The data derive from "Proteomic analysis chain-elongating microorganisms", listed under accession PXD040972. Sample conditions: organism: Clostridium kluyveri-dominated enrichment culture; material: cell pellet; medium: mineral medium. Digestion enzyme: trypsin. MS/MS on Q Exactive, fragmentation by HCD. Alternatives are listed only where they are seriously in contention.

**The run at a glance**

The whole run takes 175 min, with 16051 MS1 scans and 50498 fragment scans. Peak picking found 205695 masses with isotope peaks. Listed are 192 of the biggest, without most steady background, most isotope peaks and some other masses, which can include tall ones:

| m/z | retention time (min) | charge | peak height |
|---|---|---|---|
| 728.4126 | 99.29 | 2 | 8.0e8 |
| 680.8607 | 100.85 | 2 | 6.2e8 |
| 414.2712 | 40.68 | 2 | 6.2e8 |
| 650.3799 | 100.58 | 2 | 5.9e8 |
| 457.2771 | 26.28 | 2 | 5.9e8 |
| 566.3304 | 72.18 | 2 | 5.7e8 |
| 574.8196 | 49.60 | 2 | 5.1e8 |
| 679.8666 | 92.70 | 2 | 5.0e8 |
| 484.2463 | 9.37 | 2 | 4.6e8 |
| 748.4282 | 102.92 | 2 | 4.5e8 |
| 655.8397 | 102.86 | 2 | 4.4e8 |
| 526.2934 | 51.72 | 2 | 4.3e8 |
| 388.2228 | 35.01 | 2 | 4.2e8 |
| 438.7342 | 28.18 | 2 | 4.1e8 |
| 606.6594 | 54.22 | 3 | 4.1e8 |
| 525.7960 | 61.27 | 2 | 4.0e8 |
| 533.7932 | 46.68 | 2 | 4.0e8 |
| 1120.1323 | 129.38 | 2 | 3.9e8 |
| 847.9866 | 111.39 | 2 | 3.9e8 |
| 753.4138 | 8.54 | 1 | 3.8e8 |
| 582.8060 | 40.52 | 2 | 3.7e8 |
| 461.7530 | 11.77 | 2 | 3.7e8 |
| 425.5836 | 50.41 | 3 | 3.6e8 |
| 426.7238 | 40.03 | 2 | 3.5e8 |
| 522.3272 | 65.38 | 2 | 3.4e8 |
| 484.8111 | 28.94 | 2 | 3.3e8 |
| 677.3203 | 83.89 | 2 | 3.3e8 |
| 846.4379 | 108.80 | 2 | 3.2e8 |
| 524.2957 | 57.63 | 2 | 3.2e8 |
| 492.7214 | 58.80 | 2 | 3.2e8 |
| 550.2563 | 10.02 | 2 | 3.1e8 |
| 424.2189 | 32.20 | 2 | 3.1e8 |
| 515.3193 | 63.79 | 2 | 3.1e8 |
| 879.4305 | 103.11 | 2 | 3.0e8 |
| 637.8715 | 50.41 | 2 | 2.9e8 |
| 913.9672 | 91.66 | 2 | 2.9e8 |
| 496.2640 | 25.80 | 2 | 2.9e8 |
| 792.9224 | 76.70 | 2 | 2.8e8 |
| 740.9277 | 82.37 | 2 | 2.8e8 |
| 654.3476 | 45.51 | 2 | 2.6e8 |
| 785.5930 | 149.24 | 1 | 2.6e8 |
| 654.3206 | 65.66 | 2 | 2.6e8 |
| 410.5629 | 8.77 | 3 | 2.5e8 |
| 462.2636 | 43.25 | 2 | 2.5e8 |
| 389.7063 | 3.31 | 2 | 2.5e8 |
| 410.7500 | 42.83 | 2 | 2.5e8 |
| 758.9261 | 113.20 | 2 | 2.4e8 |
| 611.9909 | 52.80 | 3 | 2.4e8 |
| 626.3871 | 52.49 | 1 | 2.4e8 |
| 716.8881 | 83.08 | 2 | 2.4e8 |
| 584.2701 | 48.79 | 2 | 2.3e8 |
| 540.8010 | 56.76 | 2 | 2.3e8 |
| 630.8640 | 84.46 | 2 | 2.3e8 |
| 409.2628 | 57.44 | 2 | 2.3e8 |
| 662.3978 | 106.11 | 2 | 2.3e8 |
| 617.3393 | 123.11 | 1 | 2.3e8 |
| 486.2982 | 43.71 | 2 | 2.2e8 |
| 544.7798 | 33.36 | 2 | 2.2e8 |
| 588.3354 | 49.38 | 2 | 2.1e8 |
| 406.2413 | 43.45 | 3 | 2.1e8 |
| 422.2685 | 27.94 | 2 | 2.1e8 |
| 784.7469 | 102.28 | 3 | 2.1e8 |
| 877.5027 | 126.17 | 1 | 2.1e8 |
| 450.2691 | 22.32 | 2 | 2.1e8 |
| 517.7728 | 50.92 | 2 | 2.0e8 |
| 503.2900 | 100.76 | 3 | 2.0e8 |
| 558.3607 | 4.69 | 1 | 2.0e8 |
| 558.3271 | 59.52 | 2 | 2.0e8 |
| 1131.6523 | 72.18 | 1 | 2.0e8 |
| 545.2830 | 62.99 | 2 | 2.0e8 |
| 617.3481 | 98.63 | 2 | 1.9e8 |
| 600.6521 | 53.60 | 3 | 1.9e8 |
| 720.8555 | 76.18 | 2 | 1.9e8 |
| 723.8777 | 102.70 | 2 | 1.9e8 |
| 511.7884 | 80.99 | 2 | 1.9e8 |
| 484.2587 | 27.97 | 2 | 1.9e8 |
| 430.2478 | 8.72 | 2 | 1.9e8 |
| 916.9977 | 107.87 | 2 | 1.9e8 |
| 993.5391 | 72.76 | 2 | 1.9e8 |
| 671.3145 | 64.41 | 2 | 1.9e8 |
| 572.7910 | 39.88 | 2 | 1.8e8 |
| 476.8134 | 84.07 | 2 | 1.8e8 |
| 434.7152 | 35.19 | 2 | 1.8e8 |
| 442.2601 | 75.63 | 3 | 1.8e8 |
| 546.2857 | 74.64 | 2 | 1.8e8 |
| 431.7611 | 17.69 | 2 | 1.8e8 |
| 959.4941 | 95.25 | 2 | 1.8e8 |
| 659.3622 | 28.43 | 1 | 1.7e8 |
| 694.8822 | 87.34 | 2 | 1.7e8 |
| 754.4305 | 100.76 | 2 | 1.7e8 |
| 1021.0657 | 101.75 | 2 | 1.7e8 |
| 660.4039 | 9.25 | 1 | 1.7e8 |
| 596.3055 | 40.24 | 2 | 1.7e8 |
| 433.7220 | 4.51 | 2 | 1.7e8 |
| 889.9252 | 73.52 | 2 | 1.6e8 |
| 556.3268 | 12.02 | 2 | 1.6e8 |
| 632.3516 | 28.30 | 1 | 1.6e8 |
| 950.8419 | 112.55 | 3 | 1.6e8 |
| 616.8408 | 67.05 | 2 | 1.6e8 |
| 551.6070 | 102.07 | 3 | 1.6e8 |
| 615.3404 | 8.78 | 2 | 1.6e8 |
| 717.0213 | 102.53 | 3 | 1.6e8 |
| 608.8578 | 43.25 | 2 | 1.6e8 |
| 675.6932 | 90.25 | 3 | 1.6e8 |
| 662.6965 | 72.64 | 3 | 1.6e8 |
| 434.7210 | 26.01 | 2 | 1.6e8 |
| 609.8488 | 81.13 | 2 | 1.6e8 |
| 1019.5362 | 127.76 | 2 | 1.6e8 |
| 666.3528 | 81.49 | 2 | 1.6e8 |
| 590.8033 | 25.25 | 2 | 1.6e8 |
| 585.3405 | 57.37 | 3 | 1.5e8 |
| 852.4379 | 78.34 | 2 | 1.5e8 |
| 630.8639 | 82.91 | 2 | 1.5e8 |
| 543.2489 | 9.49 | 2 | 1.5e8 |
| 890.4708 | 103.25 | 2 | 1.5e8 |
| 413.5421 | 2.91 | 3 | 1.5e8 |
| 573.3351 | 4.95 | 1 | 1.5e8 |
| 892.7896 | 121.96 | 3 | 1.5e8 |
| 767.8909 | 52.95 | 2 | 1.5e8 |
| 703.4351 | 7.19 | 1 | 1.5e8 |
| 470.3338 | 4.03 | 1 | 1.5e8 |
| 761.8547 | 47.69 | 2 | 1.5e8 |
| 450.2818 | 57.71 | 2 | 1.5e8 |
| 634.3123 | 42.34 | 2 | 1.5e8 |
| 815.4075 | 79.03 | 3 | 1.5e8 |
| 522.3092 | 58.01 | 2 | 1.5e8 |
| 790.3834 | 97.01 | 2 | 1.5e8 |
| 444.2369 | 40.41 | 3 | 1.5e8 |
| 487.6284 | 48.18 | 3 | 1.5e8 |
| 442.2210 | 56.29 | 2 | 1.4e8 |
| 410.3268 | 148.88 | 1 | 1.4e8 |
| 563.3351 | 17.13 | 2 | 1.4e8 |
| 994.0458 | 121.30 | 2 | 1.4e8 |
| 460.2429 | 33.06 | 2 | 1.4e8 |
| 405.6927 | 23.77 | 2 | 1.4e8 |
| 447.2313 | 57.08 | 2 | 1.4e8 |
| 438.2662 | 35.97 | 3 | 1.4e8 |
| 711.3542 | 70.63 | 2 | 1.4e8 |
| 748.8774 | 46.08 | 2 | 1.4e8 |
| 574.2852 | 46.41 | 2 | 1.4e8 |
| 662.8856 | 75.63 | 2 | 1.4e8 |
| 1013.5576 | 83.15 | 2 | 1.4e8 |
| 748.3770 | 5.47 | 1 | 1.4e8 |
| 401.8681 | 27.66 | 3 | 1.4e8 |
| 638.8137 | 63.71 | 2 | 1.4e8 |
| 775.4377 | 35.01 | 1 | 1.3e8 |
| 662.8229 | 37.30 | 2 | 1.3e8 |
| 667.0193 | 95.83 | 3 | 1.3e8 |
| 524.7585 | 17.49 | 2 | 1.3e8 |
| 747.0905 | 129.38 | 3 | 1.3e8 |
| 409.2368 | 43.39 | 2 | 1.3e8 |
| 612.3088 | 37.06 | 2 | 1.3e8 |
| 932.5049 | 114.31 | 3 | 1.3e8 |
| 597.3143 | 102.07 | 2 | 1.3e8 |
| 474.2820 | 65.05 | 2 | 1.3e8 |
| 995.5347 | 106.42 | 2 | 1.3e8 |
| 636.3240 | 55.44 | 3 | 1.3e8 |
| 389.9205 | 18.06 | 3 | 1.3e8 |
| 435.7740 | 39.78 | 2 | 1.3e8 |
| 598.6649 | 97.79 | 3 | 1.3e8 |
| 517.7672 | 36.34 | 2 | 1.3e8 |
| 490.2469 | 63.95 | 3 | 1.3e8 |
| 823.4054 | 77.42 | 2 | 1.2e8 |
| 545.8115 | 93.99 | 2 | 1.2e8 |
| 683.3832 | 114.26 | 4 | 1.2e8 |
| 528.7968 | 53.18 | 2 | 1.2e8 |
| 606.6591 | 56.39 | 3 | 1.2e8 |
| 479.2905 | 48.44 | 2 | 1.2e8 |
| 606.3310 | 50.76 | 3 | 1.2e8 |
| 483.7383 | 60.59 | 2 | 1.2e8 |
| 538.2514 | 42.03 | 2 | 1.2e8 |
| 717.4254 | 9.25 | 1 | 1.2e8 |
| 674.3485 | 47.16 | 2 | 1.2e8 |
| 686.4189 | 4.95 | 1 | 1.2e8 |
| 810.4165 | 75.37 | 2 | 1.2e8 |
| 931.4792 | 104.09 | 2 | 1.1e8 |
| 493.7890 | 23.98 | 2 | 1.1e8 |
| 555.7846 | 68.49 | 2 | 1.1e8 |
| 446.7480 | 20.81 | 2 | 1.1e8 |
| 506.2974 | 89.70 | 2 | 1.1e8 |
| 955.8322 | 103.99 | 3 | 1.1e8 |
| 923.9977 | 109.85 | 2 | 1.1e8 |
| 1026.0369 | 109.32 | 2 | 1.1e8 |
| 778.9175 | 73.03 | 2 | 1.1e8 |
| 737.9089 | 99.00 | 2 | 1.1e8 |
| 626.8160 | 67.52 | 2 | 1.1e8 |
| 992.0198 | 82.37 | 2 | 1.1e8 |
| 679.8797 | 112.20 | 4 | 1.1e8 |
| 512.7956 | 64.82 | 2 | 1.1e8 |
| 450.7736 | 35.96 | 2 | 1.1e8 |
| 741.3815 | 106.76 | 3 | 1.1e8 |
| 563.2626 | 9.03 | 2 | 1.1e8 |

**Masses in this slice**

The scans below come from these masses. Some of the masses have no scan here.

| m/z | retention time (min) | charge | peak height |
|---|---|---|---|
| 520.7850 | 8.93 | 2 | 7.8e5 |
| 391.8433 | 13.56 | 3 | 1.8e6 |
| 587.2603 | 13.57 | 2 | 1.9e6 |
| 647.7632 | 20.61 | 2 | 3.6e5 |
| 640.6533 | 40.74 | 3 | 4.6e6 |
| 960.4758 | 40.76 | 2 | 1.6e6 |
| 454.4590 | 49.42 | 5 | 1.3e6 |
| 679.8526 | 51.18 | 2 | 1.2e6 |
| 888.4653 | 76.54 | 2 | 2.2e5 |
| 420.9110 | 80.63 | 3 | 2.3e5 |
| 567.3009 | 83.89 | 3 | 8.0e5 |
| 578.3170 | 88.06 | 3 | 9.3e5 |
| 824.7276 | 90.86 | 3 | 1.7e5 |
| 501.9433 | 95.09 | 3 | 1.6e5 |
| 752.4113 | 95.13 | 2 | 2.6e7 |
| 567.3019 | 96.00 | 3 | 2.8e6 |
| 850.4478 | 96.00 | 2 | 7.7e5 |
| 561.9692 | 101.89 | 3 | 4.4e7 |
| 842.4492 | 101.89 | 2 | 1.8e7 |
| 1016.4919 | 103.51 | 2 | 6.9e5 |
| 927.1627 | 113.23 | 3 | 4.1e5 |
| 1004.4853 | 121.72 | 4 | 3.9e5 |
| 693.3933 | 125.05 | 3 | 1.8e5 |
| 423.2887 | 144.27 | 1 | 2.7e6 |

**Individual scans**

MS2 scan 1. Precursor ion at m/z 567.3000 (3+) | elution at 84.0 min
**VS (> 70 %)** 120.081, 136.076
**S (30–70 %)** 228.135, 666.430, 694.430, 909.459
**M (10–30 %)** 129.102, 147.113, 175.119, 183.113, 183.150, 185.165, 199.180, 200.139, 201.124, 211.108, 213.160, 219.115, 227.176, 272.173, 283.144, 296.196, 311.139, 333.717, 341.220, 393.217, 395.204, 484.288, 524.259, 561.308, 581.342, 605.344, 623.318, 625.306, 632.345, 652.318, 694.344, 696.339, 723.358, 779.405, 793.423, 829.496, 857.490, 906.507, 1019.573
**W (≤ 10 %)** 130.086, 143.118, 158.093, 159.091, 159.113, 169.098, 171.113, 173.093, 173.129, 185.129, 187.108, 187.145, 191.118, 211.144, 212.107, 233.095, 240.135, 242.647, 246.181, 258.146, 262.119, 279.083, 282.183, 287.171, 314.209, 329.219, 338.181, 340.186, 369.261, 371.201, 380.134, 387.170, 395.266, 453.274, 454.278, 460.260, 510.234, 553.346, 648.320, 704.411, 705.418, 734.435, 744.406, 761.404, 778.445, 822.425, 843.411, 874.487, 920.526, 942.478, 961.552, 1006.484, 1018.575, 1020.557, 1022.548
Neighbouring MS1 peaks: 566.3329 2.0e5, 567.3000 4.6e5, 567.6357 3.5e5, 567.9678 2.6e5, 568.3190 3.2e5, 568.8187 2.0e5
Matched peaks: y1 +K (147.113) | y2 +V (246.181) | y3 +M[+15.9949] (393.217) | y4 +M (524.259) | y5 +T (625.306) | y6 +A (696.339) | y7 +F (843.411) | y8 +Y (1006.484) | b2 +IV (213.160) | b3 +R (369.261) | b4 +D (484.288) | b4++ (242.647) | b5 +P (581.342) | b6 +I (694.430) | b7 +Y (857.490) | y1-H2O (129.102) | y1-NH3 (130.086) | y3-CH4SO (329.219) | y4-CH4SO (460.260) | y5-CH4SO (561.308) | y6-CH4SO (632.345) | y8-CH4SO (942.478) | a2 (185.165) | a5 (553.346) | a6 (666.430) | a7 (829.496) | int VRD (371.201) | int TMM[+15.9949] (380.134) | imm F (120.081) | imm Y (136.076)
Putative IDs:
- IVRDPIYFATMM[+15.9949]VK	90%
- IVRDPIYFATM[+15.9949]MVK	5%
The fragments leave the site open.

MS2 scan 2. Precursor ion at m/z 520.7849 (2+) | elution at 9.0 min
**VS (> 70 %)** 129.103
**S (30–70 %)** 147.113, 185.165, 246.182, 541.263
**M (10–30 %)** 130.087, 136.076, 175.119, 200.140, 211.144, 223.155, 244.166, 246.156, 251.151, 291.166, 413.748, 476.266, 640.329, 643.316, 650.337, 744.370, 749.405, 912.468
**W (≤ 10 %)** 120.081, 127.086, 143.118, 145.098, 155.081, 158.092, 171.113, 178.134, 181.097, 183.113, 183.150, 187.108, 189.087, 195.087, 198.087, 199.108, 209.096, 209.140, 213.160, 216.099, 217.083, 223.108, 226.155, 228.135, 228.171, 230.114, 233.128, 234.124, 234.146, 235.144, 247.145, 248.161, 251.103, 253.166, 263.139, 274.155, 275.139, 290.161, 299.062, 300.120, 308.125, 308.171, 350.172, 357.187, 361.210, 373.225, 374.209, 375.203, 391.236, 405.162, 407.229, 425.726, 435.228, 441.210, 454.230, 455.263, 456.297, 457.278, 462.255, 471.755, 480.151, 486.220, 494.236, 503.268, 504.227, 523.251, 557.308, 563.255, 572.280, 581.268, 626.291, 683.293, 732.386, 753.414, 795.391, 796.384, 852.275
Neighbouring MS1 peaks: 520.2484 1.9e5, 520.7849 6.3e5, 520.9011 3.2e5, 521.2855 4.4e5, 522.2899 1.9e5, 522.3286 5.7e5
Matched peaks: y1 +K (147.113) | y2 +V (246.182) | y3 +D (361.210) | y4 +T (462.255) | y6 +ST (650.337) | y7 +V (749.405) | y7++ (375.203) | y8 +Y (912.468) | b3 +KYV (391.236) | b5++ +ST (290.161) | b7 +TD (795.391) | y1-H2O (129.103) | y1-NH3 (130.087) | y2-H2O (228.171) | y7-NH3 (732.386) | b2-H2O (274.155) | b2-NH3 (275.139) | b3-H2O (373.225) | b3-NH3 (374.209) | int YVS (350.172) | int STTD (405.162) | imm Y (136.076)
Putative IDs:
- KYVSTTDVK	99%

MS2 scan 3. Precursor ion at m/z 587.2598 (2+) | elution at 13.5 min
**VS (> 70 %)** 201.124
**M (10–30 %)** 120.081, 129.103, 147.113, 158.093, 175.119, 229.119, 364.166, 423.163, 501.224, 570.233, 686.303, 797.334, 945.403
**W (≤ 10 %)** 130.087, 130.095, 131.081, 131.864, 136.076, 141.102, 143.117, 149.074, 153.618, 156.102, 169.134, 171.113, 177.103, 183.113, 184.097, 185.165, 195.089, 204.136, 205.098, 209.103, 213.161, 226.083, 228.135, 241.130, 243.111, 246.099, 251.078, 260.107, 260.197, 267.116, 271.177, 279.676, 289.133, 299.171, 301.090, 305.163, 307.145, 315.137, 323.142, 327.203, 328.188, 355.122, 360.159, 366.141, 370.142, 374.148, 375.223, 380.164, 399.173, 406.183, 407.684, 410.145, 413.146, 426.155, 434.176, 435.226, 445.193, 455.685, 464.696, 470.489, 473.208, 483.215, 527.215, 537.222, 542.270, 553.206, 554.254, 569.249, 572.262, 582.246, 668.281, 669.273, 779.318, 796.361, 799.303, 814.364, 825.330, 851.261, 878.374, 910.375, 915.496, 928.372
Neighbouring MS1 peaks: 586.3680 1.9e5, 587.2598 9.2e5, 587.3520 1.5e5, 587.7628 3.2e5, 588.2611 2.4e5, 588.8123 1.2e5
Matched peaks: y1 +K (147.113) | y2 +C[+57.0215] (307.145) | y3 +G (364.166) | y4 +H (501.224) | y5 +A (572.262) | y6 +N (686.303) | y7 +Q (814.364) | y7++ (407.684) | y8 +M (945.403) | y8++ (473.208) | b2 +DI (229.119) | b3 +M (360.159) | y1-H2O (129.103) | y1-NH3 (130.087) | y2-H2O (289.133) | y4-H2O (483.215) | y6-NH3 (669.273) | y7-NH3 (797.334) | y7-NH3++ (399.173) | y8-NH3 (928.372) | y8-NH3++ (464.696) | a2 (201.124) | int HG (195.089) | int AH (209.103) | int QN (243.111) | int MQ (260.107) | int HGC[+57.0215] (355.122) | int MQN (374.148) | int AHGC[+57.0215] (426.155)
Putative IDs:
- DIMQNAHGC[+57.0215]K	99%

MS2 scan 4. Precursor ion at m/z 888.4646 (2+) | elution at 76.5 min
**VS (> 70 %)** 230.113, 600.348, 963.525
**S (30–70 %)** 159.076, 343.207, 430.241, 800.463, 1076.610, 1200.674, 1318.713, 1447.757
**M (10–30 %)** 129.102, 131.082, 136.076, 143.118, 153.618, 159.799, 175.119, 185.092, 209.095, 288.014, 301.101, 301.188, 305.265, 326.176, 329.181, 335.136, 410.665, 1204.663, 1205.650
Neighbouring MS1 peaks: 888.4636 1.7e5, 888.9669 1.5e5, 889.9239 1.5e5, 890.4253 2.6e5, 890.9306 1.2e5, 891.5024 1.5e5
Matched peaks: y1 +R (175.119) | y3 +PA (343.207) | y4 +S (430.241) | y6 +GI (600.348) | y8 +TV (800.463) | y9 +Y (963.525) | y10 +L (1076.610) | y11 +Q (1204.663) | y12 +N (1318.713) | y13 +E (1447.757) | b2 +SA (159.076) | b3 +A (230.113) | b4 +V (329.181) | a2 (131.082) | a4 (301.188) | int SP (185.092) | imm Y (136.076)
Putative IDs:
- SAAVENQLYTVGISPAR	99%

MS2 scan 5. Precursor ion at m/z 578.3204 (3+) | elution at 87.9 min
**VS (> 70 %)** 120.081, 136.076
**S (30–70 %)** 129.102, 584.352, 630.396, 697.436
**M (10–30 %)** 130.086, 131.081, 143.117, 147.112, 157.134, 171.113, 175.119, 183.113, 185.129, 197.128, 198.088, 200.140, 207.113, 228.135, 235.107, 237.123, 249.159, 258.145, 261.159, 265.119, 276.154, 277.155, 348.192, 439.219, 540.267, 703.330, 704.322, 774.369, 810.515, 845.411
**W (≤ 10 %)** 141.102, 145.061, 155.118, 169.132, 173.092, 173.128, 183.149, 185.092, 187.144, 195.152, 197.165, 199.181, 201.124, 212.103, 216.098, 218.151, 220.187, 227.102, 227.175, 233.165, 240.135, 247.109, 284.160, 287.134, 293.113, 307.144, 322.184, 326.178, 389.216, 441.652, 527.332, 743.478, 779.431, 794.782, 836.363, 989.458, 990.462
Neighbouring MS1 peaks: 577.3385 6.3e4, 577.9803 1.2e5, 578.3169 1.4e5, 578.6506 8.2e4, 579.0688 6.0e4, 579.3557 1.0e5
Matched peaks: y1 +K (147.112) | y2 +E (276.154) | y3 +Y (439.219) | y4 +T (540.267) | y5 +Y (703.330) | y6 +A (774.369) | y7 +A (845.411) | y9 +GS (989.458) | b6 (630.396) | b7 +I (743.478) | y1-H2O (129.102) | y1-NH3 (130.086) | y2-H2O (258.145) | int GSA-H2O (198.088) | int GSA (216.098) | int GIG (228.135) | int GSAA (287.134) | int FLAG (389.216) | imm F (120.081) | imm Y (136.076) | y9 isotope (990.462)
Putative IDs:
- KLFLAGIGSAAYTYEK selected as M+1	90%

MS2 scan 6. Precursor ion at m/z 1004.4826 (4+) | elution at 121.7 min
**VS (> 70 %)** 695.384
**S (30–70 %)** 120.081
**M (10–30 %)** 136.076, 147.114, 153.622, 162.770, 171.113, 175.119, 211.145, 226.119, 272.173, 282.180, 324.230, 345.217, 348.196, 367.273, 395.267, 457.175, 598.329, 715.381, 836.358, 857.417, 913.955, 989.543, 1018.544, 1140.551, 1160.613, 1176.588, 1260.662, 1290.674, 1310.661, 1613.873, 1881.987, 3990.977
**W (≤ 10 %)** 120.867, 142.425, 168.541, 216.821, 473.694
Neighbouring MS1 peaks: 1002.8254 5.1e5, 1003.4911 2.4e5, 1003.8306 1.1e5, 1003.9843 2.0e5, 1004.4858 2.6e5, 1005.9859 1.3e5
Matched peaks: -
Putative IDs: unidentified

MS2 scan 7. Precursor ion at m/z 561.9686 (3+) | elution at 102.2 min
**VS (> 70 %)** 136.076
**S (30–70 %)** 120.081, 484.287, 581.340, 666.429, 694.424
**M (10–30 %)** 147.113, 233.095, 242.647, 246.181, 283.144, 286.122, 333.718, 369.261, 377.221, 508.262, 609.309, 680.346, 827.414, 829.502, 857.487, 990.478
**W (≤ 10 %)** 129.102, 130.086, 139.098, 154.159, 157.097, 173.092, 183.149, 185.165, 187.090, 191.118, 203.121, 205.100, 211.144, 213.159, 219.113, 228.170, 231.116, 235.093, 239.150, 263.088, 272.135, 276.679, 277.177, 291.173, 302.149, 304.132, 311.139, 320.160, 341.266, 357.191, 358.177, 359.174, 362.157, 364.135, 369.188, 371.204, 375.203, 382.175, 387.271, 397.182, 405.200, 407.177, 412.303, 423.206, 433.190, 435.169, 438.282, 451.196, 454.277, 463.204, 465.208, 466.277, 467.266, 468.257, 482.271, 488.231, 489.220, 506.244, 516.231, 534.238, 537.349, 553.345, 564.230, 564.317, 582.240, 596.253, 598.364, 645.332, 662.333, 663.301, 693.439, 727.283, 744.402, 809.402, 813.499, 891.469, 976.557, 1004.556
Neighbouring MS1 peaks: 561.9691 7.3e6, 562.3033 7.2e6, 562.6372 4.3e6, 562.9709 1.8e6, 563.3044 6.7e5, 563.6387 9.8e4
Against scan 1, the neutral mass is about 15.99 Da lighter. Recurring here: scan 1's b3, b4, b4++, b5, b6, b7, y1 and y2. Moved by the same mass: scan 1's y3 to 377.221, y4 to 508.262, y5 to 609.309, y6 to 680.346, y7 to 827.414.
Matched peaks: y1 +K (147.113) | y2 +V (246.181) | y3 +M (377.221) | y4 +M (508.262) | y5 +T (609.309) | y6 +A (680.346) | y7 +F (827.414) | y8 +Y (990.478) | b2 +IV (213.159) | b3 +R (369.261) | b4 +D (484.287) | b4++ (242.647) | b5 +P (581.340) | b5++ (291.173) | b6 +I (694.424) | b7 +Y (857.487) | b8 +F (1004.556) | y1-H2O (129.102) | y1-NH3 (130.086) | y2-H2O (228.170) | y6-H2O (662.333) | y7-H2O (809.402) | b4-H2O (466.277) | b4-NH3 (467.266) | b5-NH3 (564.317) | b11-H2O++ (645.332) | a2 (185.165) | a3 (341.266) | a5 (553.345) | a6 (666.429) | a8 (976.557) | int AT (173.092) | int PI-CO (183.149) | int FA-CO (191.118) | int MV-CO (203.121) | int TM-CO (205.100) | int PI (211.144) | int FA (219.113) | int MV (231.116) | int TM (233.095) | int MM-CO (235.093) | int MM (263.088) | int RD (272.135) | int YF-CO (283.144) | int ATM-H2O (286.122) | int FAT-H2O (302.149) | int ATM (304.132) | int YF (311.139) | int FAT (320.160) | int MMV (362.157) | int TMM (364.135) | int RDP (369.188) | int VRD (371.204) | int YFA (382.175) | int ATMM (435.169) | int TMMV (463.204) | int VRDP (468.257) | int RDPI (482.271) | imm F (120.081) | imm Y (136.076)
Putative IDs:
- IVRDPIYFATMMVK	99%

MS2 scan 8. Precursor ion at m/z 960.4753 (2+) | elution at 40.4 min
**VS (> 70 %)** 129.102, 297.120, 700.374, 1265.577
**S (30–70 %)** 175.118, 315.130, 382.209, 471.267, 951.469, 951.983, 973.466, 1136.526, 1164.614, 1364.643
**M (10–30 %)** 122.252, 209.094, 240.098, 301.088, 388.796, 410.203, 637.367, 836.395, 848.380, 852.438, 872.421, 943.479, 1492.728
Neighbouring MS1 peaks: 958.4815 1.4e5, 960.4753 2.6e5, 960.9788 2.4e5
Matched peaks: y1 +R (175.118) | y4 +PAQ (471.267) | y6 +TQ (700.374) | y8 +GD (872.421) | y9 +T (973.466) | y10 +Y (1136.526) | y11 +E (1265.577) | y12 +V (1364.643) | y13 +K (1492.728) | b3 +EQG (315.130) | b2-H2O (240.098) | b3-H2O (297.120) | b4-H2O (410.203) | b6-H2O (637.367) | precursor-H2O++ (951.469)
Putative IDs:
- EQGLKVEYTGDTQPAQR	99%

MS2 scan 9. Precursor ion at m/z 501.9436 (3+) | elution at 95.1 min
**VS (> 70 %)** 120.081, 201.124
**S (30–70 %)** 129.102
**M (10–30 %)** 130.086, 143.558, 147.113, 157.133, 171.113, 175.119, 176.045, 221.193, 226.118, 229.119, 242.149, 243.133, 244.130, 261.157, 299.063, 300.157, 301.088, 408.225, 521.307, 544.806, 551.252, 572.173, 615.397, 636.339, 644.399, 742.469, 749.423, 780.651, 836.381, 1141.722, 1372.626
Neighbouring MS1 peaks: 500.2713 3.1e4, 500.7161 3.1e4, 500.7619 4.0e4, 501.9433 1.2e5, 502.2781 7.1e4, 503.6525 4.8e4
Matched peaks: y1 +K (147.113) | y2 +N (261.157) | y3 +F (408.225) | y4 +L (521.307) | y5 +D (636.339) | y6 +L (749.423) | b2 +IG (171.113) | y1-H2O (129.102) | y1-NH3 (130.086) | y2-NH3 (244.130) | int ALD (300.157) | imm F (120.081)
Putative IDs:
- IGTANQVALDLFNK	99%

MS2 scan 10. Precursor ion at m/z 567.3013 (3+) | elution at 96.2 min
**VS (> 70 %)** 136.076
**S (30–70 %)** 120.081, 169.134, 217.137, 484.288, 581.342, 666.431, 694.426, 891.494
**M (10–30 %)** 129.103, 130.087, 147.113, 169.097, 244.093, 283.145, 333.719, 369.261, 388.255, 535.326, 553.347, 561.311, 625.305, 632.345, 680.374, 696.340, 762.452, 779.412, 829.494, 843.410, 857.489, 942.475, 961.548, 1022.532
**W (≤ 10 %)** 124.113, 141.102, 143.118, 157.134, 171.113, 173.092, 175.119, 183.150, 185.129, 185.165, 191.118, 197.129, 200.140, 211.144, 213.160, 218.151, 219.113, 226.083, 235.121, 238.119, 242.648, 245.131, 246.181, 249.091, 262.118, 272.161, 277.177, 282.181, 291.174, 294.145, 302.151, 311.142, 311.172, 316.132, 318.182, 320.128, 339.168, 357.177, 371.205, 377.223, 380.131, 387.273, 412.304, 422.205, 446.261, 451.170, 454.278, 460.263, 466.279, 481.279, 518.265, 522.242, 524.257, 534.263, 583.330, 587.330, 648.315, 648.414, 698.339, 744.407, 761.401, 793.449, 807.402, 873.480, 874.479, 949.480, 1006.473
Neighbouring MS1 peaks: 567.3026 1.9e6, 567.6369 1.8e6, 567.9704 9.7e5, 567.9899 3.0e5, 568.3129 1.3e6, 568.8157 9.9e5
The same precursor as scan 1, but 12 min later. A modification may sit on another residue here, which would move the fragments between the two sites. The peaks in common include that scan's b7, y1, y2, y4, y5, y6, y7 and y8.
Matched peaks: y1 +K (147.113) | y2 +V (246.181) | y3 +M (377.223) | y4 +M[+15.9949] (524.257) | y5 +T (625.305) | y6 +A (696.340) | y7 +F (843.410) | y7++ (422.205) | y8 +Y (1006.473) | b2 +IV (213.160) | b3 +R (369.261) | b4 +D (484.288) | b4++ (242.648) | b5 +P (581.342) | b5++ (291.174) | b6 +I (694.426) | b7 +Y (857.489) | y1-H2O (129.103) | y1-NH3 (130.087) | y6-CH4SO (632.345) | y7-CH4SO (779.412) | y8-CH4SO (942.475) | b4-H2O (466.279) | a2 (185.165) | a5 (553.347) | a6 (666.431) | a7 (829.494) | int ATM[+15.9949] (320.128) | int VRD (371.205) | int TM[+15.9949]M (380.131) | int ATM[+15.9949]M (451.170) | imm F (120.081) | imm Y (136.076)
Putative IDs:
- IVRDPIYFATM[+15.9949]MVK	90%
- IVRDPIYFATMM[+15.9949]VK	5%
The fragments leave the site open.

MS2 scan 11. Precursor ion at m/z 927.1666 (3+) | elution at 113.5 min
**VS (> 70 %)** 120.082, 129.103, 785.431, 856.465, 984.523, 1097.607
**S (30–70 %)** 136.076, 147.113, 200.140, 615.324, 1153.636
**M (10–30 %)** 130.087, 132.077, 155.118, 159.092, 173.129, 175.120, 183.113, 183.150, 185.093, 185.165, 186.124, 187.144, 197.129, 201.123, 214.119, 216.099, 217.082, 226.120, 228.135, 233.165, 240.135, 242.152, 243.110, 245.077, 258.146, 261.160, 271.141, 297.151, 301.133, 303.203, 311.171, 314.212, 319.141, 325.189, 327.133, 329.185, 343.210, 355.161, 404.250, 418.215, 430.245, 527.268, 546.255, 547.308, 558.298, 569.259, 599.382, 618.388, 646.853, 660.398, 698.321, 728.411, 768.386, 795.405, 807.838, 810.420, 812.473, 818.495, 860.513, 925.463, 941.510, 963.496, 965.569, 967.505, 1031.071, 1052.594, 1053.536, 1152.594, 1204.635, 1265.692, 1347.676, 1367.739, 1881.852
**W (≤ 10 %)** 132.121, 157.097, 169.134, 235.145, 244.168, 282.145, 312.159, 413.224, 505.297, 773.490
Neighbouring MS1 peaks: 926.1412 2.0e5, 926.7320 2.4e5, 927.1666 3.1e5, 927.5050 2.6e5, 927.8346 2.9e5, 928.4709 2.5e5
Matched peaks: y1 +R (175.120) | y3 +PA (343.210) | y4 +S (430.245) | y5 +Q (558.298) | y6 +G (615.324) | y7 +L (728.411) | y8 +G (785.431) | y9 +A (856.465) | y10 +Q (984.523) | y11 +I (1097.607) | y14 +GNV (1367.739) | b2 +NV (214.119) | b9 (1053.536) | b9++ (527.268) | b10 +V (1152.594) | b11 +I (1265.692) | y5-NH3++ (271.141) | y10-NH3 (967.505) | y13-H2O++ (646.853) | b3-NH3 (325.189) | a2 (186.124) | int GLG (228.135) | int AGL (242.152) | int FGN (319.141) | int PEQ (355.161) | imm F (120.082)
Putative IDs:
- NVKPEQIDEVIFGNVIQAGLGQSPAR	99%

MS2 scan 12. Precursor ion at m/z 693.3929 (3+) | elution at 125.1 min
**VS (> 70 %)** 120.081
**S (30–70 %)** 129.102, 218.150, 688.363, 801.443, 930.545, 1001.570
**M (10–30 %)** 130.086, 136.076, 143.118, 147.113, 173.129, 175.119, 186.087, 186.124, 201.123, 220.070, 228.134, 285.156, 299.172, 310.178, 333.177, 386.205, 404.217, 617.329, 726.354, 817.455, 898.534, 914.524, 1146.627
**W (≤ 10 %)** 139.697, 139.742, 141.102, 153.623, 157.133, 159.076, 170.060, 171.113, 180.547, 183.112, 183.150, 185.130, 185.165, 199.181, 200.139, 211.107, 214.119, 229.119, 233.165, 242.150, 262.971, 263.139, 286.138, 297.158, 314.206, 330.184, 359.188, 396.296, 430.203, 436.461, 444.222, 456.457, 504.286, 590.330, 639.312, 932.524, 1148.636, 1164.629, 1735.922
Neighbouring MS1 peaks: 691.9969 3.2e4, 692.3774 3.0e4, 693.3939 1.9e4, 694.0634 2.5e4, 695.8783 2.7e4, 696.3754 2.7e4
Matched peaks: y1 +K (147.113) | y2 +A (218.150) | y3 +D (333.177) | y4 +A (404.217) | y6 +NV (617.329) | y7 +A (688.363) | y8 +L (801.443) | y9 +L (914.524) | y10 +S (1001.570) | y11 +F (1148.636) | b5 (590.330) | b7 +LN (817.455) | b8 +L (930.545) | b10 +FS (1164.629) | y1-H2O (129.102) | y1-NH3 (130.086) | y2-H2O (200.139) | y2-NH3 (201.123) | y4-H2O (386.205) | b3-H2O++ (186.124) | b10-H2O (1146.627) | int VA-CO (143.118) | int LA-CO (157.133) | int VA (171.113) | int LA (185.130) | int AN (186.087) | int NV (214.119) | int IN (228.134) | int ANV (285.156) | int VAD (286.138) | int LAN (299.172) | int SLL (314.206) | imm F (120.081)
Putative IDs:
- KFINSLNLFSLLANVADAK	99%

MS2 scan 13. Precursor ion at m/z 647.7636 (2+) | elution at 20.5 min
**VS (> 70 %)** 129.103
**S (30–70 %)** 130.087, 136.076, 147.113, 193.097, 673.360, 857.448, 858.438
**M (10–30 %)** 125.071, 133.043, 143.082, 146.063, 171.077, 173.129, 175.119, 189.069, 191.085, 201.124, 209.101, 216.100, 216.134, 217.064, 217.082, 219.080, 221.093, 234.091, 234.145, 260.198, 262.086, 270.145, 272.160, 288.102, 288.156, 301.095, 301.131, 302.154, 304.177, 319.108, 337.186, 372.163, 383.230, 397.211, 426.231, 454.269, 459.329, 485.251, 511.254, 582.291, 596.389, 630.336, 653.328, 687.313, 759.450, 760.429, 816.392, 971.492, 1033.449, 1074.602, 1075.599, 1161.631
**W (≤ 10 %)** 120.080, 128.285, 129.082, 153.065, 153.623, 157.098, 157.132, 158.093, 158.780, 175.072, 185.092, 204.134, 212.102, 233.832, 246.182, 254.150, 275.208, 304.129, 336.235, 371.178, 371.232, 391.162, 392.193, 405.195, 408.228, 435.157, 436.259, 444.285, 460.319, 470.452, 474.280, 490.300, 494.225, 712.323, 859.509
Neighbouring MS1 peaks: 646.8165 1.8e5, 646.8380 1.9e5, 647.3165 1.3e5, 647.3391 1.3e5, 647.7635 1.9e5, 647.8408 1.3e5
Matched peaks: y1 +K (147.113) | y2 +S (234.145) | y3 +Y (397.211) | y4 +N (511.254) | y5 +A (582.291) | y6 +A (653.328) | y7 +Y (816.392) | y9 +GC[+57.0215] (1033.449) | b2 +C[+57.0215]T (262.086) | b3 +G (319.108) | y1-H2O (129.103) | y1-NH3 (130.087) | y2-H2O (216.134) | y4-NH3 (494.225) | b3-H2O (301.095) | a1 (133.043) | a2 (234.091) | imm Y (136.076)
Putative IDs:
- C[+57.0215]TGC[+57.0215]YAANYSK	99%

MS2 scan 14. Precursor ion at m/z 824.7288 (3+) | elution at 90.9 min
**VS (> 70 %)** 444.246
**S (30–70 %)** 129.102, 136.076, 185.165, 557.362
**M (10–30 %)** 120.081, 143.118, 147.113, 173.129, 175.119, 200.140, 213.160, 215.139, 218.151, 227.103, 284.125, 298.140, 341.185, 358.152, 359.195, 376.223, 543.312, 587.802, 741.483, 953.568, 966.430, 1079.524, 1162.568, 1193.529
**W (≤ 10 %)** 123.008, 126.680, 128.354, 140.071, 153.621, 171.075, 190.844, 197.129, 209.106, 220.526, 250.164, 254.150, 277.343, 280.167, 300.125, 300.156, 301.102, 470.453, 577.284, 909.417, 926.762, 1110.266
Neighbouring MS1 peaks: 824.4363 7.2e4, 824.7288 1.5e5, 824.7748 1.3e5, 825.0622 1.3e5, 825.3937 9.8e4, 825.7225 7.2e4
Matched peaks: y1 +K (147.113) | y2 +A (218.151) | y4 +PE (444.246) | y5 +V (543.312) | y11 (1193.529) | b3 +GYH (358.152) | b8 (909.417) | b9 +G (966.430) | b10 +I (1079.524) | y1-H2O (129.102) | y2-H2O (200.140) | b11-H2O (1162.568) | int PEA (298.140) | int TISG (359.195) | imm Y (136.076)
Putative IDs:
- GYHYSTISGITVSTSDMEVPEAK	90%

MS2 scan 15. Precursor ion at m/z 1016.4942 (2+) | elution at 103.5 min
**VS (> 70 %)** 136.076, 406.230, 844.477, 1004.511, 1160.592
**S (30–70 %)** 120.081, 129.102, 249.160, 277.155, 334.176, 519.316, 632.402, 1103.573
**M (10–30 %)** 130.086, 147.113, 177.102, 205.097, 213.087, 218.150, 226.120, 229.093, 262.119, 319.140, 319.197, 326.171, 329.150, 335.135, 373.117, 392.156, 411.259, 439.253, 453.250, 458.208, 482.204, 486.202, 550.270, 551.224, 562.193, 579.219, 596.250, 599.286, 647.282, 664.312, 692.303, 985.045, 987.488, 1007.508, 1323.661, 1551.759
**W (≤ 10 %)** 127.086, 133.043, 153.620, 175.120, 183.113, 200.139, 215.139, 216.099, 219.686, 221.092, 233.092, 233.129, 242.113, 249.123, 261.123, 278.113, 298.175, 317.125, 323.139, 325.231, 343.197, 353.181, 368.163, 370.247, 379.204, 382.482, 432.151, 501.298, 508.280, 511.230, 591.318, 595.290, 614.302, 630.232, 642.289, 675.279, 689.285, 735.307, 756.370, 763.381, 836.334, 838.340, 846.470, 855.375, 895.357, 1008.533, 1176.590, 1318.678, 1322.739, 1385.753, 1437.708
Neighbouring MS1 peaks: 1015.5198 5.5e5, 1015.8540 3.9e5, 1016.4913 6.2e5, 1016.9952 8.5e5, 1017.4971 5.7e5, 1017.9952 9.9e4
Matched peaks: y1 +K (147.113) | y2 +A (218.150) | y3 +T (319.197) | y4 +S (406.230) | y5 +I (519.316) | y6 +I (632.402) | y8 +PD (844.477) | y9 +C[+57.0215] (1004.511) | y10 +V (1103.573) | y11 +G (1160.592) | y12 +Y (1323.661) | y13 +N (1437.708) | y14 +N (1551.759) | b2 +IY (277.155) | b3 +G (334.176) | b5 +FN (595.290) | y1-H2O (129.102) | y1-NH3 (130.086) | y2-H2O (200.139) | y5-H2O (501.298) | y9-NH3 (987.488) | b6-NH3 (692.303) | b7-NH3 (855.375) | a2 (249.160) | int GF-CO (177.102) | int GF (205.097) | int PD (213.087) | int YG (221.092) | int NN (229.093) | int FN (262.119) | int NY (278.113) | int GVC[+57.0215] (317.125) | int GFN (319.140) | int PDI (326.171) | int NYG (335.135) | int YGF (368.163) | int C[+57.0215]PD (373.117) | int NNY (392.156) | int PDII (439.253) | int YGFN (482.204) | int C[+57.0215]PDI (486.202) | imm F (120.081) | imm C(cam) (133.043) | imm Y (136.076)
Putative IDs:
- IYGFNNYGVC[+57.0215]PDIISTAK	99%

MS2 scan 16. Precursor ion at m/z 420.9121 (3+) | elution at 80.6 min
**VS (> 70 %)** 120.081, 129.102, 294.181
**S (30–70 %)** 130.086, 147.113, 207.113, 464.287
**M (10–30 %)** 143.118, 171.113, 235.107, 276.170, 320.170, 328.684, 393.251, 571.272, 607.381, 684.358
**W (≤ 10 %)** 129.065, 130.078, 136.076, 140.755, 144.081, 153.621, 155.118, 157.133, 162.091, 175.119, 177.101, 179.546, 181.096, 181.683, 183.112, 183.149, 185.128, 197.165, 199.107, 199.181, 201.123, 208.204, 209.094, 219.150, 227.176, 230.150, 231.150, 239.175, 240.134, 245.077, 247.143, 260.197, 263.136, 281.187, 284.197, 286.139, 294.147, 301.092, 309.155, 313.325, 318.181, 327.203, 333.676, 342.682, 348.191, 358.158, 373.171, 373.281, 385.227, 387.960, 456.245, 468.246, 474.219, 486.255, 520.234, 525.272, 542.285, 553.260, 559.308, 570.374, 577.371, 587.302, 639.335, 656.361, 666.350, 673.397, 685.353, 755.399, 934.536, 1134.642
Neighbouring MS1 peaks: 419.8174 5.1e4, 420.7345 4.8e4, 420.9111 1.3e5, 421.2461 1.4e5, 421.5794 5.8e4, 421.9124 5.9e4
Matched peaks: y1 +K (147.113) | y2 +F (294.181) | y3 +V (393.251) | y4 +A (464.287) | y5 +I (577.371) | b2 +PT (199.107) | b3 +K (327.203) | b4 +E (456.245) | b5 +D (571.272) | b5++ (286.139) | b6 +L (684.358) | b6++ (342.682) | y1-H2O (129.102) | y1-NH3 (130.086) | y2-H2O (276.170) | b2-H2O (181.096) | b5-H2O (553.260) | b6-H2O (666.350) | b6-H2O++ (333.676) | a2 (171.113) | a6 (656.361) | int IA-CO (157.133) | int IA (185.128) | int LI-CO (199.181) | int VF-CO (219.150) | int LI (227.176) | int TK (230.150) | int ED (245.077) | int VF (247.143) | int IAV (284.197) | int AVF (318.181) | int EDL (358.158) | int KED (373.171) | int TKED (474.219) | int KEDL (486.255) | imm F (120.081)
Putative IDs:
- PTKEDLIAVFK	99%

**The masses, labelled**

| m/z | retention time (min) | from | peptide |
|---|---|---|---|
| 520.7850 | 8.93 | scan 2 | KYVSTTDVK |
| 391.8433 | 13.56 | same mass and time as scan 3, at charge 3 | DIMQNAHGC[+57.0215]K |
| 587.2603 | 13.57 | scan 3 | DIMQNAHGC[+57.0215]K |
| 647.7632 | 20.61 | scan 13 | C[+57.0215]TGC[+57.0215]YAANYSK |
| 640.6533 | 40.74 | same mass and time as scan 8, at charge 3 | EQGLKVEYTGDTQPAQR |
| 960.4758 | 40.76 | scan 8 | EQGLKVEYTGDTQPAQR |
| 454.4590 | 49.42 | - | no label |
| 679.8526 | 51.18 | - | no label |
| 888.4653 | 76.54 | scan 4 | SAAVENQLYTVGISPAR |
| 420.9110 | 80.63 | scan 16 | PTKEDLIAVFK |
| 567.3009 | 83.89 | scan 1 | IVRDPIYFATMM[+15.9949]VK (site uncertain) |
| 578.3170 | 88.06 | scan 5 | KLFLAGIGSAAYTYEK selected as M+1 |
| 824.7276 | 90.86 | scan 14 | GYHYSTISGITVSTSDMEVPEAK |
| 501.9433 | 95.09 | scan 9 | IGTANQVALDLFNK |
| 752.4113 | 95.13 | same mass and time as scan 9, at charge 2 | IGTANQVALDLFNK |
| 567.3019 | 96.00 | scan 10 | IVRDPIYFATM[+15.9949]MVK (site uncertain) |
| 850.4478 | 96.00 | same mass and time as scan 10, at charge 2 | IVRDPIYFATM[+15.9949]MVK (site uncertain) |
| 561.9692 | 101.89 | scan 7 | IVRDPIYFATMMVK |
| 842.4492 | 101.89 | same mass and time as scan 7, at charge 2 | IVRDPIYFATMMVK |
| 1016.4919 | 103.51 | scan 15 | IYGFNNYGVC[+57.0215]PDIISTAK |
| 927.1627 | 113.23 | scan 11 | NVKPEQIDEVIFGNVIQAGLGQSPAR |
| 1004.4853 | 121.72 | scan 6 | no label |
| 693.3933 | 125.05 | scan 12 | KFINSLNLFSLLANVADAK |
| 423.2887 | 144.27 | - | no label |